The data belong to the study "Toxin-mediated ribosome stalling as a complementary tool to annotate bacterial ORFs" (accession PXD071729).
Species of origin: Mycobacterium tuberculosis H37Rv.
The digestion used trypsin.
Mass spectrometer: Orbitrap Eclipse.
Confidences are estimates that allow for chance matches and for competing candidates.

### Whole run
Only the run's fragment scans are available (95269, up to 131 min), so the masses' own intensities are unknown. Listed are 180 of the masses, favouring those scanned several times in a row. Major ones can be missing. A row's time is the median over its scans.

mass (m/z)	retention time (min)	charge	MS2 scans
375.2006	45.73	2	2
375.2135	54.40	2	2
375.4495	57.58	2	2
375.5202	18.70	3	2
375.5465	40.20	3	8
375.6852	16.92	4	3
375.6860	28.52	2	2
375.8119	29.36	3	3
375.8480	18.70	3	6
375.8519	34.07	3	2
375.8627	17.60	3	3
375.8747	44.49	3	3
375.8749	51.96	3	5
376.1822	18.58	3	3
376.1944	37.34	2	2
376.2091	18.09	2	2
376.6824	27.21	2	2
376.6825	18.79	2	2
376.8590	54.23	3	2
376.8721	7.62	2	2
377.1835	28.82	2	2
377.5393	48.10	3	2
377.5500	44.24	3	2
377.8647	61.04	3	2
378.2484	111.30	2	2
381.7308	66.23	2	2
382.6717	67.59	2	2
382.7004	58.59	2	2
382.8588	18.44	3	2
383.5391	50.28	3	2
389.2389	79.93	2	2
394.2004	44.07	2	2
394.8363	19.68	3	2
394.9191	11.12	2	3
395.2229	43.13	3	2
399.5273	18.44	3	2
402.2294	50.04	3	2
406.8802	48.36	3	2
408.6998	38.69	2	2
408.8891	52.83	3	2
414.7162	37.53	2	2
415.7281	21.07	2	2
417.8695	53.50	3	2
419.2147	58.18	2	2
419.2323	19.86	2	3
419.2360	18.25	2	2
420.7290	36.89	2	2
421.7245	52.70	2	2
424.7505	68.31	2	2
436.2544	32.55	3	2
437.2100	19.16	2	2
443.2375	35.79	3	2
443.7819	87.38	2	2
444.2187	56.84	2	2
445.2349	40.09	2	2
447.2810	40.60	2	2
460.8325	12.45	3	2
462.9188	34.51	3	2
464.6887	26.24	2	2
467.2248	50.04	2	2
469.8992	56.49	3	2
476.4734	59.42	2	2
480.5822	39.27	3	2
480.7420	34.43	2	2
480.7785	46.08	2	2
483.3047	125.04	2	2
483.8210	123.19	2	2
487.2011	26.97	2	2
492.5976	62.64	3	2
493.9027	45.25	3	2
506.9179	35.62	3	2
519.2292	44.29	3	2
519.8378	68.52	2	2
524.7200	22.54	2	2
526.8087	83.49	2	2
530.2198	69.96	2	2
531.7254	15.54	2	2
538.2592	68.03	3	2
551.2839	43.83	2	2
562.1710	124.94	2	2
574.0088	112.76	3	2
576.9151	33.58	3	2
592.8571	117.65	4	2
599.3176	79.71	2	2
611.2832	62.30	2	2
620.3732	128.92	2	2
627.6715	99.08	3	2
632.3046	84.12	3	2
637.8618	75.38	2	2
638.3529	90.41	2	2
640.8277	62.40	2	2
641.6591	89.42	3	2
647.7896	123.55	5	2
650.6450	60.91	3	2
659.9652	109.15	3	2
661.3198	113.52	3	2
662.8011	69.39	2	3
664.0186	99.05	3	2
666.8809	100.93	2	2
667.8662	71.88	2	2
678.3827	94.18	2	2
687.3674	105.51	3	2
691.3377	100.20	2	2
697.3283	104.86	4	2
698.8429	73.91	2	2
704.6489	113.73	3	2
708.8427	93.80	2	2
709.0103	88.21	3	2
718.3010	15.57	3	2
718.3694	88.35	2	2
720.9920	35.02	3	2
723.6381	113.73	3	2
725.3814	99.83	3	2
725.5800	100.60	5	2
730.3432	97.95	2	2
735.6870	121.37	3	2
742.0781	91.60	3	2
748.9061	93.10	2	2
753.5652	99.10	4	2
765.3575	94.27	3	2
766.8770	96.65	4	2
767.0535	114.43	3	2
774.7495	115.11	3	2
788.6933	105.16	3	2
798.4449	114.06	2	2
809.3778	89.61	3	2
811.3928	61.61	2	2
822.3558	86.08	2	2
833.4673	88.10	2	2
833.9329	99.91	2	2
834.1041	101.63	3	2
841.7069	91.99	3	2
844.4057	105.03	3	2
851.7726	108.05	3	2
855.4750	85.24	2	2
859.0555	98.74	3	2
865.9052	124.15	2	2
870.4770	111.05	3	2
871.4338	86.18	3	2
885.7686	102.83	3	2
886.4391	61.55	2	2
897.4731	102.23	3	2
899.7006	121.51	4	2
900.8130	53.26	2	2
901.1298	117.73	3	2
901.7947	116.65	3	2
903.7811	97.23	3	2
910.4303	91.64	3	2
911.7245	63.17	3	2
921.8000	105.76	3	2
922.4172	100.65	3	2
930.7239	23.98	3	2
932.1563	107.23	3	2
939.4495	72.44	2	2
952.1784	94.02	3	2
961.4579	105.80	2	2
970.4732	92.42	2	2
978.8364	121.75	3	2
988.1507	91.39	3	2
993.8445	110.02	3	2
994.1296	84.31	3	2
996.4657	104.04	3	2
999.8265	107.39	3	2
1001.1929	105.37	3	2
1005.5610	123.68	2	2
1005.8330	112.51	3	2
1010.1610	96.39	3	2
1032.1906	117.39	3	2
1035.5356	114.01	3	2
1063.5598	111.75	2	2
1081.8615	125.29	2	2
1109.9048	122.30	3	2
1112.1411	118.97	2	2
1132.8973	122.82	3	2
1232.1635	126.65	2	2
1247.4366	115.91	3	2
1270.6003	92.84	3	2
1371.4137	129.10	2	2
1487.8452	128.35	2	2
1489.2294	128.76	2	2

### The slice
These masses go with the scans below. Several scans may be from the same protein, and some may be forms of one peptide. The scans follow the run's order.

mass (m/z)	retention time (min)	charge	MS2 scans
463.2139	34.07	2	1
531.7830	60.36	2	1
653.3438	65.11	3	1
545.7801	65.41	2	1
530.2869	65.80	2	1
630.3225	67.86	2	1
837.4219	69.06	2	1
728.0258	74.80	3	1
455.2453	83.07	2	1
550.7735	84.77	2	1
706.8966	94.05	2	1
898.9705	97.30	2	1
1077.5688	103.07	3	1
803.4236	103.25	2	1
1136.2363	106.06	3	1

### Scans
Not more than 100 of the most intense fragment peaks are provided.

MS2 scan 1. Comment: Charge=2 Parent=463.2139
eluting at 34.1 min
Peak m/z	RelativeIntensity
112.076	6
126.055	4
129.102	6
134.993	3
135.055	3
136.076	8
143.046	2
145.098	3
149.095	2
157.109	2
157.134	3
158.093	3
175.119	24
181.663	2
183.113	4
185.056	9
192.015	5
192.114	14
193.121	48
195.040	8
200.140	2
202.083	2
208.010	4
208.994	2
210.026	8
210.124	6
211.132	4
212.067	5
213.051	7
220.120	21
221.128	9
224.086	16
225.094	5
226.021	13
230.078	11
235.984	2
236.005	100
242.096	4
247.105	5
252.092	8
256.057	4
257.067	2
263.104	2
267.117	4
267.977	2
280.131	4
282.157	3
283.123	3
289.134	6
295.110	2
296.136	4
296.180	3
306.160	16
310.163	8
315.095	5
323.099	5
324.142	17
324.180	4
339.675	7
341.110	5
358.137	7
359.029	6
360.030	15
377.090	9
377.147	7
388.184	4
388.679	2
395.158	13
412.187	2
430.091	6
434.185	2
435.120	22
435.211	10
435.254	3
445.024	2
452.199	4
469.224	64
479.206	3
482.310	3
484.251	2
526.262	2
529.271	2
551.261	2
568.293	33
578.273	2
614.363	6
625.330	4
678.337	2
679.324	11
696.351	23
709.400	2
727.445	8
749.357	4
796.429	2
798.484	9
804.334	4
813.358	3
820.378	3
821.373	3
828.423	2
Candidate: DNQVYMR [0.99]
Peak identities:
y1+ +R: 175.12
y2+ +M: 306.16
y3+ +Y: 469.22
y4+ +V: 568.29
y5+ +Q: 696.35
b2+ +DN: 230.08
b3+ +Q: 358.14
y1-H2O+: 157.11
y1-NH3+: 158.09
y2-NH3+: 289.13
y3-NH3+: 452.20
y4-NH3+: 551.26
y5-NH3+: 679.32
b2-H2O+: 212.07
b2-NH3+: 213.05
b3-NH3+: 341.11
a2+: 202.08
Imm-Y: 136.08

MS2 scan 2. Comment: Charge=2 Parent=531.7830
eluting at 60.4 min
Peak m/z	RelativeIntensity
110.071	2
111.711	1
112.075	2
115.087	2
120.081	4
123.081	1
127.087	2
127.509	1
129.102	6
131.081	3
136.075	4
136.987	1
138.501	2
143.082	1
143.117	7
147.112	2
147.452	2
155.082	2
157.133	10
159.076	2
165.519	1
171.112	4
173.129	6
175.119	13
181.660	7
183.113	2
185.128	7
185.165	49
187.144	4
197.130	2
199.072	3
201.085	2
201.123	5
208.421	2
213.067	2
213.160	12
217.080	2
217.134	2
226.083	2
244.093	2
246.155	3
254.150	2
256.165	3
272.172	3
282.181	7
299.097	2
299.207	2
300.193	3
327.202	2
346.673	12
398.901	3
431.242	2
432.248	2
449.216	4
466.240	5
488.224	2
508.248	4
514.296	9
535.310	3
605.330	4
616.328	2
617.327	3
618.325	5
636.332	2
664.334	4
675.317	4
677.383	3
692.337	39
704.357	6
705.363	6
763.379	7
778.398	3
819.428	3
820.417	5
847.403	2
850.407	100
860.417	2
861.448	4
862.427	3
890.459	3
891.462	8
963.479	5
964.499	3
Candidate: VISAPEW[+3.9949]TR [0.90]
Peak identities:
y1+ +R: 175.12
y3+ +W[+3.9949]T: 466.24
y5+ +PE: 692.34
y5++: 346.67
y6+ +A: 763.38
y7+ +S: 850.41
y8+ +I: 963.48
b2+ +VI: 213.16
b3+ +S: 300.19
y3-NH3+: 449.22
y5-NH3+: 675.32
b3-H2O+: 282.18
a2+: 185.17
int. SA-CO: 131.08
int. SA: 159.08
int. IS-CO: 173.13
int. IS-H2O: 183.11
int. IS: 201.12

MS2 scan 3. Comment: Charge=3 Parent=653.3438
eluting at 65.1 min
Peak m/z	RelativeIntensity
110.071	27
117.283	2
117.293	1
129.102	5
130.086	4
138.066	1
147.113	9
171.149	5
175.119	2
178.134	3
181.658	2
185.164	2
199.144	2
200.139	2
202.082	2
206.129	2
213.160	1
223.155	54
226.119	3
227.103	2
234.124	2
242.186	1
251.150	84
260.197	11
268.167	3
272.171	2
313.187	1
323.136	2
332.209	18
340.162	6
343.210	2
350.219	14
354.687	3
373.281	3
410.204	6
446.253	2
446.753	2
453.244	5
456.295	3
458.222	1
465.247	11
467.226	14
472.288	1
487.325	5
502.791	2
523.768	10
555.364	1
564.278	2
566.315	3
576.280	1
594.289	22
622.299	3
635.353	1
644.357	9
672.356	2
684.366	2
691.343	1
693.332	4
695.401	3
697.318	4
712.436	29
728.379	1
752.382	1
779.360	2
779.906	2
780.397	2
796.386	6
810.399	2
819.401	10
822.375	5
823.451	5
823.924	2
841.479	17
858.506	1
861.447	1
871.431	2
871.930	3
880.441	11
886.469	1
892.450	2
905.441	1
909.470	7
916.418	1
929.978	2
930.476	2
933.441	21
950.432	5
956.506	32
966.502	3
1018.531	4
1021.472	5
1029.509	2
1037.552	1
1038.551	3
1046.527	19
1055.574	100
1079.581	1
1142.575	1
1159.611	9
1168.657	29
Candidate: VVNSSQGGGSKDTWVLAPR [0.90]
Peak identities:
y1+ +R: 175.12
y2+ +P: 272.17
y3+ +A: 343.21
y4+ +L: 456.30
y5+ +V: 555.36
y13++: 672.36
y15++ +SQ: 779.91
y17++ +NS: 880.44
y18++ +V: 929.98
b2+ +VV: 199.14
b3+ +N: 313.19
b18++: 892.45
y17-H2O++: 871.43
y17-NH3++: 871.93
b14-H2O++: 693.33
a2+: 171.15
y18++ isotope: 930.48
Probable co-eluting peptide: HLVDEPQNLIK [z=2] - y1+ 147.11, b2+ 251.15, y2+ 260.20, b3+ 350.22, y3+ 373.28, b4+ 465.25, y4+ 487.33, b5+ 594.29, b6+ 691.34, y6+ 712.44, b7+ 819.40, y7+ 841.48, b8+ 933.44, y8+ 956.51, b9+ 1046.53, y9+ 1055.57, b10+ 1159.61, y10+ 1168.66

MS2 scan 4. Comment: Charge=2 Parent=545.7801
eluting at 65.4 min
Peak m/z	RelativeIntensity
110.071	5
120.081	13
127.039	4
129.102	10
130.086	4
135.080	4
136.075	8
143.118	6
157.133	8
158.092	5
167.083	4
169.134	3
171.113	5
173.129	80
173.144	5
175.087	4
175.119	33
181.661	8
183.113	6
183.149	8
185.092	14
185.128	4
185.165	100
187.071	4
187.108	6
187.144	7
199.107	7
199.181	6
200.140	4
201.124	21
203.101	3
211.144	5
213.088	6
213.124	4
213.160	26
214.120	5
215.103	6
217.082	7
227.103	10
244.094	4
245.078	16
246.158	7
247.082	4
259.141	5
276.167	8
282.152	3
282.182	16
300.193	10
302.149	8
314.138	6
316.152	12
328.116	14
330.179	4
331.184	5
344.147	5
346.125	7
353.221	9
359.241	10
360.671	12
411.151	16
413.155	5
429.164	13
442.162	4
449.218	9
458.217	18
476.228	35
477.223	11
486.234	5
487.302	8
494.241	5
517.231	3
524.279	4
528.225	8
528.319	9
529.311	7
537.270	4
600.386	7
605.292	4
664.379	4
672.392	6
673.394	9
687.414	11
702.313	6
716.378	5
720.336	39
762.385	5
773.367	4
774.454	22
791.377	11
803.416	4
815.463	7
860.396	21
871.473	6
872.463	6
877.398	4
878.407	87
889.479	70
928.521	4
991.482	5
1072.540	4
Against scan 2, this peptide measures about 27.99 Da heavier. Shared peaks include scan 2's b2+, b3+ and y1+. Moved by the same mass, divided by the ion's charge: that scan's y3+ to 494.24, y5+ to 720.34, y5++ to 360.67, y6+ to 791.38, y7+ to 878.41.
Candidate: VISAPEW[+31.9898]TR [0.90]
Peak identities:
y1+ +R: 175.12
y2+ +T: 276.17
y3+ +W[+31.9898]: 494.24
y5+ +PE: 720.34
y5++: 360.67
y6+ +A: 791.38
y7+ +S: 878.41
y8+ +I: 991.48
b2+ +VI: 213.16
b3+ +S: 300.19
y1-NH3+: 158.09
y2-NH3+: 259.14
y3-H2O+: 476.23
y5-H2O+: 702.31
y6-H2O+: 773.37
y7-H2O+: 860.40
b3-H2O+: 282.18
b4-H2O+: 353.22
a2+: 185.17
prec-NH3++: 537.27

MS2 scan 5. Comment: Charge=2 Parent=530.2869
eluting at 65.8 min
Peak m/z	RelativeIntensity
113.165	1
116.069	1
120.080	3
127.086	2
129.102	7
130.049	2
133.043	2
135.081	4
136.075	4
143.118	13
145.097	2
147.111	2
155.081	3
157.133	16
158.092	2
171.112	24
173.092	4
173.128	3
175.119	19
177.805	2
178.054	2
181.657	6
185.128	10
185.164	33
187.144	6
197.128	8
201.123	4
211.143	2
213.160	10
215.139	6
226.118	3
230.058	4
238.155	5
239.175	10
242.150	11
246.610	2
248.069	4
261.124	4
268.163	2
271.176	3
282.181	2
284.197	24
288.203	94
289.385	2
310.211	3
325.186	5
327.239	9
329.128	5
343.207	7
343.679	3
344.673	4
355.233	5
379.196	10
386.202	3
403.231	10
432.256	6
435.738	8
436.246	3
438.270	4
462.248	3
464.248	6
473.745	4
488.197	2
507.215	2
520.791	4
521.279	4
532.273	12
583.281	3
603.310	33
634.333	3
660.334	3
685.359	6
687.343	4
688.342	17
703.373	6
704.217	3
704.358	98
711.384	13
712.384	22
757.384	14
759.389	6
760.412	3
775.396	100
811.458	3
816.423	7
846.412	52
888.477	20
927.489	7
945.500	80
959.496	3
Candidate: VISAPEWTR selected as M+1 [0.85]
Peak identities:
y1+ +R: 175.12
y3+ +WT: 462.25
y5+ +PE: 688.34
y5++: 344.67
y6+ +A: 759.39
y7+ +S: 846.41
y8+ +I: 959.50
b2+ +VI: 213.16
y1-NH3+: 158.09
b3-H2O+: 282.18
a2+: 185.16
prec-NH3++: 521.28

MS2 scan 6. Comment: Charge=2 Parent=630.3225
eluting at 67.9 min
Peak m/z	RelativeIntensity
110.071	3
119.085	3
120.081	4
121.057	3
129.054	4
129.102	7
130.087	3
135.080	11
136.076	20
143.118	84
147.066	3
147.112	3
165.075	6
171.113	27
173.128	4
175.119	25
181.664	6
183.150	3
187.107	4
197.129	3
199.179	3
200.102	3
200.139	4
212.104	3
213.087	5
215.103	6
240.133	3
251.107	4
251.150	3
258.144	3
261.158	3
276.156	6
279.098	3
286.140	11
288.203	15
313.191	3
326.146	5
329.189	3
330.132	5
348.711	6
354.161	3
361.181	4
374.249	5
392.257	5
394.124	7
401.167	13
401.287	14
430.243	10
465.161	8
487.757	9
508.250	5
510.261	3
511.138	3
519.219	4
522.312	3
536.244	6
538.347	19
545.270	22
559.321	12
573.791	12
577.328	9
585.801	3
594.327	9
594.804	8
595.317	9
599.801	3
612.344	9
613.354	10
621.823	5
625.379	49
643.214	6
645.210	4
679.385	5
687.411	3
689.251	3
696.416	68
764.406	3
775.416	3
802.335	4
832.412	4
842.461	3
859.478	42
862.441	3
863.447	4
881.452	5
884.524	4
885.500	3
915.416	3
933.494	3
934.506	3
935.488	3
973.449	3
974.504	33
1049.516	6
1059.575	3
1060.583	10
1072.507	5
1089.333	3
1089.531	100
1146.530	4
Candidate: AVDDYASHLLR [0.99]
Peak identities:
y1+ +R: 175.12
y2+ +L: 288.20
y3+ +L: 401.29
y4+ +H: 538.35
y5+ +S: 625.38
y5++: 313.19
y6+ +A: 696.42
y6++: 348.71
y7+ +Y: 859.48
y7++: 430.24
y8+ +D: 974.50
y8++: 487.76
y9+ +D: 1089.53
y9++: 545.27
y10++ +V: 594.80
b2+ +AV: 171.11
b3+ +D: 286.14
b4+ +D: 401.17
y6-NH3+: 679.39
y9-NH3+: 1072.51
y10-H2O++: 585.80
a2+: 143.12
a3+: 258.14
int. VD-CO: 187.11
int. VD: 215.10
int. HL: 251.15
int. DY: 279.10
int. VDD: 330.13
int. DDY: 394.12
int. DDYA: 465.16
Imm-H: 110.07
Imm-Y: 136.08

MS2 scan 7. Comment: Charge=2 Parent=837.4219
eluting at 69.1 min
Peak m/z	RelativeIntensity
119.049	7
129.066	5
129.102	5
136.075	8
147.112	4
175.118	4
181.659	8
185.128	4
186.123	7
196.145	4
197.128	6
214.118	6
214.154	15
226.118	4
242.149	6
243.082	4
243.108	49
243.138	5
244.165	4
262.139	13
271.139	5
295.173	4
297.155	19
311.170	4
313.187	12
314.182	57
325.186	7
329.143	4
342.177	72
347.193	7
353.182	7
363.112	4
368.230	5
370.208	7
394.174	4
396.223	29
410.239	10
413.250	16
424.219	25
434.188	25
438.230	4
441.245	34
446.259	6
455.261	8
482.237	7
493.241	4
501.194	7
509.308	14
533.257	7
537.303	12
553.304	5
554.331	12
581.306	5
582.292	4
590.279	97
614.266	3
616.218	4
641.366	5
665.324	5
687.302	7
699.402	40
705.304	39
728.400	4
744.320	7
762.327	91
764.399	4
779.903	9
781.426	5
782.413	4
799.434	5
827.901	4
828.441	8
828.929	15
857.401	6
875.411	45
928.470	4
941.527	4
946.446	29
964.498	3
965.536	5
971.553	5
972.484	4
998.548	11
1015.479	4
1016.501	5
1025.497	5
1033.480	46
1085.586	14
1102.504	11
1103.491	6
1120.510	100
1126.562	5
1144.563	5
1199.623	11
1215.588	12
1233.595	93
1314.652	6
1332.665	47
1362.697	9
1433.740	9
Candidate: AGNVVLSSAIGN[+0.9840]GVGDDK [0.99]
Peak identities:
y1+ +K: 147.11
y2+ +D: 262.14
y4+ +GD: 434.19
y5+ +V: 533.26
y6+ +G: 590.28
y7+ +N[+0.9840]: 705.30
y8+ +G: 762.33
y9+ +I: 875.41
y10+ +A: 946.45
y11+ +S: 1033.48
y12+ +S: 1120.51
y13+ +L: 1233.60
y14+ +V: 1332.67
b2+ +AG: 129.07
b3+ +N: 243.11
b4+ +V: 342.18
b5+ +V: 441.25
b6+ +L: 554.33
b7+ +S: 641.37
b8+ +S: 728.40
b9+ +A: 799.43
y1-H2O+: 129.10
y8-H2O+: 744.32
y9-H2O+: 857.40
y12-H2O+: 1102.50
y12-NH3+: 1103.49
y13-H2O+: 1215.59
y14-H2O+: 1314.65
b5-NH3+: 424.22
b6-NH3+: 537.30
b9-H2O+: 781.43
a4+: 314.18
a5+: 413.25
int. AI: 185.13
int. NV-CO: 186.12
int. NV: 214.12
int. AIG: 242.15
int. GNV: 271.14
int. NVV: 313.19
int. GN[+0.9840]GV: 329.14
int. GNVV: 370.21

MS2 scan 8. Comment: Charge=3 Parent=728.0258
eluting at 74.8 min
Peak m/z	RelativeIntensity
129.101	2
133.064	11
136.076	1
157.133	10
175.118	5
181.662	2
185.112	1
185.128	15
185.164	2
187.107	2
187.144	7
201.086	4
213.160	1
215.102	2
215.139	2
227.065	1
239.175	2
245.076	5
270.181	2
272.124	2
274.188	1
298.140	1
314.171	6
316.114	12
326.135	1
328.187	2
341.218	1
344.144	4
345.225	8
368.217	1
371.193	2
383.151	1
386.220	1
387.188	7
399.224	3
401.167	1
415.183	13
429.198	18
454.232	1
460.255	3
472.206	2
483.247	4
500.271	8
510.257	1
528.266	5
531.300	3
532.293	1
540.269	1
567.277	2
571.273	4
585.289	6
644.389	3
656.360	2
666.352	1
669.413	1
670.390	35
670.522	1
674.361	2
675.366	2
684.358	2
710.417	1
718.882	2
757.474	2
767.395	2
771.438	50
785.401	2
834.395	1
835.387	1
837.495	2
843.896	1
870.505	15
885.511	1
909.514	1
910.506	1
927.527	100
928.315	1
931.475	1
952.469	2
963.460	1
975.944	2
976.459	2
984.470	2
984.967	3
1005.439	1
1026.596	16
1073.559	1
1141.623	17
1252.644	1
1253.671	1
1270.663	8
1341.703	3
Candidate: no peptide assigned

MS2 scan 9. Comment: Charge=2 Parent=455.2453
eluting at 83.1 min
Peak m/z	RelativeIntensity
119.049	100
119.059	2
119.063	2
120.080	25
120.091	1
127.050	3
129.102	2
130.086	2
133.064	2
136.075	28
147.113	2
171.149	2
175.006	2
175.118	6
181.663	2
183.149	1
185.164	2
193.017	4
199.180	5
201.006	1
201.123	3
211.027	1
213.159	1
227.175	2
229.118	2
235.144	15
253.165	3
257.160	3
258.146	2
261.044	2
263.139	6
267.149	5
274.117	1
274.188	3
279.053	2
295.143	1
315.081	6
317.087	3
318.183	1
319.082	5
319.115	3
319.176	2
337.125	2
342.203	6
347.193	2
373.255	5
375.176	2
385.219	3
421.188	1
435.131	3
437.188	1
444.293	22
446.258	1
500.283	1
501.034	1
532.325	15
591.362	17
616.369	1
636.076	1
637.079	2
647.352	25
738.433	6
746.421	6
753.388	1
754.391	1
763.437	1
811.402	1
Candidate: YVDLRPF [0.85]
Peak identities:
y4+: 532.33
y6+ +VD: 746.42
b2+ +YV: 263.14
b5+ +DLR: 647.35
a2+: 235.14
int. DLR: 385.22
Imm-F: 120.08
Imm-Y: 136.08

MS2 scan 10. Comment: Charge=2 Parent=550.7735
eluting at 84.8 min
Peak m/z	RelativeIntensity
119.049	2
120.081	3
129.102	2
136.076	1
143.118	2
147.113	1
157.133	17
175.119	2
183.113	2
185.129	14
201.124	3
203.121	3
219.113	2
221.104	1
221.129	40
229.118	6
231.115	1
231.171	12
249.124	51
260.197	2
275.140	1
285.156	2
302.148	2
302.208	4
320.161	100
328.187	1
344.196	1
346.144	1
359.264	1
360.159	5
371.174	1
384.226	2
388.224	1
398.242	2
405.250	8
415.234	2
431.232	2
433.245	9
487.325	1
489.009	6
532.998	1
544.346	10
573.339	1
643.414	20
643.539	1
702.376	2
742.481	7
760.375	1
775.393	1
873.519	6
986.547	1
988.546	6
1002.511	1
Candidate: [-17.0265]-QMGVELVEGR [0.90]
Peak identities:
y1+ +R: 175.12
y5+: 573.34
y6+ +E: 702.38
Probable co-eluting peptide: LDMVVGGAVLK [z=2] - y1+ 147.11, b2+ 229.12, y2+ 260.20, y3+ 359.26, b3+ 360.16, y5+ 487.33, y6+ 544.35, y7+ 643.41, y8+ 742.48, y9+ 873.52, y10+ 988.55

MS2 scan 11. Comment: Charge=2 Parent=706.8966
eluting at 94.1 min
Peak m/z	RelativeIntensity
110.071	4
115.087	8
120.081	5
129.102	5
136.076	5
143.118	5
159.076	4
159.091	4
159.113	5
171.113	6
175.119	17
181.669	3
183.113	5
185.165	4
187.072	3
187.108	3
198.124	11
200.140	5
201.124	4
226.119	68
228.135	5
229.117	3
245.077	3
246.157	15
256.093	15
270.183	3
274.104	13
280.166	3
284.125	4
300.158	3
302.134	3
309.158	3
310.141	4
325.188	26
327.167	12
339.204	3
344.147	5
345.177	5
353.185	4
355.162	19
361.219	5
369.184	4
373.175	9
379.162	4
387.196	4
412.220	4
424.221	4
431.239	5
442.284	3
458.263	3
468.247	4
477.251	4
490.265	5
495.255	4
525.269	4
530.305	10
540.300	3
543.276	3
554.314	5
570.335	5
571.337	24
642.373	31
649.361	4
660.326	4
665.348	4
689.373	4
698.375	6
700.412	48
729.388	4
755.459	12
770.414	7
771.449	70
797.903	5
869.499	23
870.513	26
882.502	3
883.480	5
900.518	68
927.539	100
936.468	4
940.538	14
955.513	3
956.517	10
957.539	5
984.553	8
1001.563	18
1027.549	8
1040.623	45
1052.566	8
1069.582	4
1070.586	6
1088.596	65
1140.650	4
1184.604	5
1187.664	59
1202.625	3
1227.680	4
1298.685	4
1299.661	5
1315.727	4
Candidate: ADSVLGVAGLVNAAR [0.99]
Peak identities:
y1+ +R: 175.12
y2+ +A: 246.16
y4+ +NA: 431.24
y5+ +V: 530.31
y7+ +GL: 700.41
y8+ +A: 771.45
y9+ +V: 870.51
y10+ +G: 927.54
y11+ +L: 1040.62
b2+ +AD: 187.07
b3+ +S: 274.10
b4+ +V: 373.18
b6+ +LG: 543.28
b9+ +VAG: 770.41
b3-H2O+: 256.09
b4-H2O+: 355.16
b5-H2O+: 468.25
b6-H2O+: 525.27
a2+: 159.08
a4+: 345.18
int. GVA: 228.14
int. VLG: 270.18
int. DSV-H2O: 284.13
int. DSV: 302.13
Probable co-eluting peptide: LDDEANIAPWLR [z=2] - b2+ 229.12, b3+ 344.15, y4+ 571.34, y5+ 642.37, y6+ 755.46, y7+ 869.50, y8+ 940.54, y9+ 1069.58, y10+ 1184.60

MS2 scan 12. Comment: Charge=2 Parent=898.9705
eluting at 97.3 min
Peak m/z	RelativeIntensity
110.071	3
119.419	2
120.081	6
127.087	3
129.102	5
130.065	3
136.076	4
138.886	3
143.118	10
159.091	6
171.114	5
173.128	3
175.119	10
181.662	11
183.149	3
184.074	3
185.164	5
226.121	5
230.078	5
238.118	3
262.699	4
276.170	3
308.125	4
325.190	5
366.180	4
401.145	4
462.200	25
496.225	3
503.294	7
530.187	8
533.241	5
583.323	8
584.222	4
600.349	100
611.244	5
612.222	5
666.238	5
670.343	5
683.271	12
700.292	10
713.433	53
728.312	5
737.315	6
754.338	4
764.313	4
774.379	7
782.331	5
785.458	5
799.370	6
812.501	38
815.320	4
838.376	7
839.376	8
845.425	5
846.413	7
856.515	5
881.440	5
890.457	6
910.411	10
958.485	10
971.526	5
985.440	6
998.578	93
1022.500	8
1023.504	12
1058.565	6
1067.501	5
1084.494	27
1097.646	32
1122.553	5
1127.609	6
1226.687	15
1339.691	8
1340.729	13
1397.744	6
Candidate: AVNDGNEVWVLPGGLTR [0.99]
Peak identities:
y1+ +R: 175.12
y2+ +T: 276.17
y5+ +GGL: 503.29
y6+ +P: 600.35
y7+ +L: 713.43
y8+ +V: 812.50
y9+ +W: 998.58
y10+ +V: 1097.65
y11+ +E: 1226.69
y12+ +N: 1340.73
y13+ +G: 1397.74
b2+ +AV: 171.11
b7+: 700.29
b8+ +V: 799.37
b9+ +W: 985.44
b10+ +V: 1084.49
y6-NH3+: 583.32
b7-NH3+: 683.27
b8-NH3+: 782.33
a2+: 143.12
prec-NH3++: 890.46
int. ND: 230.08
int. LPGG: 325.19
int. NDGN: 401.15
Imm-W: 159.09

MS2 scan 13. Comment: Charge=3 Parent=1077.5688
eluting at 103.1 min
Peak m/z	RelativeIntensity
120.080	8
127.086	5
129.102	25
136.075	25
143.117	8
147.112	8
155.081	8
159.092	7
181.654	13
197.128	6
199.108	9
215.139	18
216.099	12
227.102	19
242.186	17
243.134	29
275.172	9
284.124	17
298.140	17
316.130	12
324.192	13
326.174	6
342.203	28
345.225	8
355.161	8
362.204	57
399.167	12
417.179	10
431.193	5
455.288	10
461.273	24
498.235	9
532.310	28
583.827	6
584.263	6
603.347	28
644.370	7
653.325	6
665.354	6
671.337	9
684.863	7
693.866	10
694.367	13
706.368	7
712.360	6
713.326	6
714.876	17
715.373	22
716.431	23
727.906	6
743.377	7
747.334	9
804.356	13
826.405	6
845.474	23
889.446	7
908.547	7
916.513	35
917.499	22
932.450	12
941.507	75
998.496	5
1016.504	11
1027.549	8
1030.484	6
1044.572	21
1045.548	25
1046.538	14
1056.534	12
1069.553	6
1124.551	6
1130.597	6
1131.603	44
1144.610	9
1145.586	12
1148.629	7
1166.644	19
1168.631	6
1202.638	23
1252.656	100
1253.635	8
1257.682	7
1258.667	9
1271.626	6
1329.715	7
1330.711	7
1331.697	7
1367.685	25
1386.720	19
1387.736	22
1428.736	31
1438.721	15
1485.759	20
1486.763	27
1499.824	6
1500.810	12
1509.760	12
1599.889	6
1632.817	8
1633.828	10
Candidate: ELVLKPVEGSGGYGIVFGPEASQAELAAVSQK [0.99]
Peak identities:
y1+ +K: 147.11
y2+ +Q: 275.17
y3+ +S: 362.20
y4+ +V: 461.27
y5+ +A: 532.31
y6+ +A: 603.35
y7+ +L: 716.43
y8+ +E: 845.47
y9+ +A: 916.51
y10+ +Q: 1044.57
y11+ +S: 1131.60
y12+ +A: 1202.64
y14+ +PE: 1428.74
y14++: 714.88
y15+ +G: 1485.76
y15++: 743.38
y16+ +F: 1632.82
b2+ +EL: 243.13
b3+ +V: 342.20
b4+ +L: 455.29
b8+: 908.55
b12+: 1166.64
b12++: 583.83
b13+ +Y: 1329.72
b13++: 665.35
b14+ +G: 1386.72
b14++: 693.87
b15+ +I: 1499.82
y1-H2O+: 129.10
y10-NH3+: 1027.55
b3-H2O+: 324.19
b12-H2O+: 1148.63
b14-H2O++: 684.86
b19-H2O++: 941.51
a2+: 215.14
int. GP-CO: 127.09
int. GP: 155.08
int. PV: 197.13
int. PE-CO: 199.11
int. SQ: 216.10
int. PE: 227.10
int. LK: 242.19
int. GPE: 284.12
int. PEA: 298.14
int. PVE: 326.17
int. GPEA: 355.16
int. FGPE: 431.19
Imm-F: 120.08
Imm-Y: 136.08
b14++ isotope: 694.37
y14++ isotope: 715.37
b13+ isotope: 1330.71
y15+ isotope: 1486.76
y16+ isotope: 1633.83

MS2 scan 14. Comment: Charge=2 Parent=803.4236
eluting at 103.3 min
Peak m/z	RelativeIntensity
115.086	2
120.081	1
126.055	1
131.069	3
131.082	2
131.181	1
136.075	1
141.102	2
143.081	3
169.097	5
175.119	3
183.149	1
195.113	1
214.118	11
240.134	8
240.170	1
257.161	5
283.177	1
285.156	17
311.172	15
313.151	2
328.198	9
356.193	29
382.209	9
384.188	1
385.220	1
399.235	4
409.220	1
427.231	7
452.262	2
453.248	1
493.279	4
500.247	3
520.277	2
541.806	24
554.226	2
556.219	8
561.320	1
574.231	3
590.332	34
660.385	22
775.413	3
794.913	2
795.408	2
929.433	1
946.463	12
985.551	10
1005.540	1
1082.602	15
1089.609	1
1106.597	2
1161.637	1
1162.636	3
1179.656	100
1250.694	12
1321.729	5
Candidate: RIDDAFLDPLQFR [0.90]
Peak identities:
y1+ +R: 175.12
y5+: 660.39
y6+ +D: 775.41
y9+ +AFL: 1106.60
b3+ +RID: 385.22
b4+ +D: 500.25
b8+: 946.46
b8-NH3+: 929.43
prec-NH3++: 794.91
Imm-F: 120.08
prec-NH3++ isotope: 795.41
Probable co-eluting peptide: AAAAAAPPPLDVMAALR [z=2] - b2+ 143.08, b3+ 214.12, b4+ 285.16, b5+ 356.19, b6+ 427.23, y5+ 561.32, y9+ 985.55, y10+ 1082.60, y11+ 1179.66, y12+ 1250.69, y13+ 1321.73

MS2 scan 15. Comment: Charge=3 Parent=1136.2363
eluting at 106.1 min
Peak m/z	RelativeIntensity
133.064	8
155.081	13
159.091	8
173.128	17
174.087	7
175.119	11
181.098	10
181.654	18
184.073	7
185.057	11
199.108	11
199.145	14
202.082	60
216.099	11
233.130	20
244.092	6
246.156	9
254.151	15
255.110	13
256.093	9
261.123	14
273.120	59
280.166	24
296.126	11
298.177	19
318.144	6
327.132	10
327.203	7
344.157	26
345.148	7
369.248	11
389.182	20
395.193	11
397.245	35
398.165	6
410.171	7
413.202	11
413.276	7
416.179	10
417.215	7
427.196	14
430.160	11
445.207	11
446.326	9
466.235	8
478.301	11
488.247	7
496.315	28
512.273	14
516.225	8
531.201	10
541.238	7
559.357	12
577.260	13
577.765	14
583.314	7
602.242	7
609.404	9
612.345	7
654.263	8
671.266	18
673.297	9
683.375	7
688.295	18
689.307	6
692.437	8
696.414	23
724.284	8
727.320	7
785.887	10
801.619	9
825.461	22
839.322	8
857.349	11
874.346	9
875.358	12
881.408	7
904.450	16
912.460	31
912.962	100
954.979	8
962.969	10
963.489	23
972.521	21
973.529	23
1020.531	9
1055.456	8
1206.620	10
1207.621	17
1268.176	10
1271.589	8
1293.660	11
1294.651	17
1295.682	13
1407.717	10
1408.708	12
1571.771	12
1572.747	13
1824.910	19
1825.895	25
Candidate: NSAATNEADPTVVVLTPGVYNSAYFEHSLLAR [0.99]
Peak identities:
y1+ +R: 175.12
y2+ +A: 246.16
y5+ +SLL: 559.36
y6+ +H: 696.41
y7+ +E: 825.46
y8+ +F: 972.52
y10+ +AY: 1206.62
y11+ +S: 1293.66
y12+ +N: 1407.72
y13++ +Y: 785.89
y16++ +PGV: 912.46
y17++ +T: 962.97
b2+ +NS: 202.08
b3+ +A: 273.12
b4+ +A: 344.16
b5+ +T: 445.21
b7+ +NE: 688.30
b9+ +AD: 874.35
b2-H2O+: 184.07
b2-NH3+: 185.06
b3-H2O+: 255.11
b3-NH3+: 256.09
b4-NH3+: 327.13
b5-H2O+: 427.20
b6-H2O+: 541.24
b7-NH3+: 671.27
b30-NH3++: 1572.75
a2+: 174.09
int. PGV: 254.15
int. PTV-H2O: 280.17
int. PTV: 298.18
int. PTVV: 397.25
int. DPTV: 413.20
int. VVLT: 413.28
int. ATNE: 416.18
int. PGVY: 417.22
int. NEAD: 430.16
int. PTVVV: 496.32
y8+ isotope: 973.53
y12+ isotope: 1408.71

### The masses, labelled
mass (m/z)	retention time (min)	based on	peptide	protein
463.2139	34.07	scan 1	DNQVYMR	Rv2411c
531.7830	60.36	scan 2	VISAPEW[+3.9949]TR	Rv2411c
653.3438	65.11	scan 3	VVNSSQGGGSKDTWVLAPR	Rv2411c
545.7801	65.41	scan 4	VISAPEW[+31.9898]TR	Rv2411c
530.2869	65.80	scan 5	VISAPEWTR selected as M+1	Rv2411c
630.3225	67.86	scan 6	AVDDYASHLLR	Rv2411c
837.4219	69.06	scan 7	AGNVVLSSAIGN[+0.9840]GVGDDK	Rv2411c
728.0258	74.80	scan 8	unassigned	-
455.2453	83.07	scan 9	YVDLRPF	Rv2411c
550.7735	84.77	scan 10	[-17.0265]-QMGVELVEGR	Rv2411c
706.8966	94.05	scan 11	ADSVLGVAGLVNAAR	Rv2411c
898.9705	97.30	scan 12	AVNDGNEVWVLPGGLTR	Rv2411c
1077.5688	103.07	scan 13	ELVLKPVEGSGGYGIVFGPEASQAELAAVSQK	Rv2411c
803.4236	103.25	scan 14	RIDDAFLDPLQFR	Rv2411c
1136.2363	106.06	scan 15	NSAATNEADPTVVVLTPGVYNSAYFEHSLLAR	Rv2411c

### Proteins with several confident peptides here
- Scans 1, 2, 3, 4, 5, 6, 7, 9, 10, 11, 12, 13, 14 and 15: 12 peptides of Uncharacterized protein Rv2411c (Rv2411c, P9WLA9). These scans cover residues 102-110, 220-230, 234-275, 281-287, 301-346, 389-420, 451-474 and 483-501 of its 551 residues.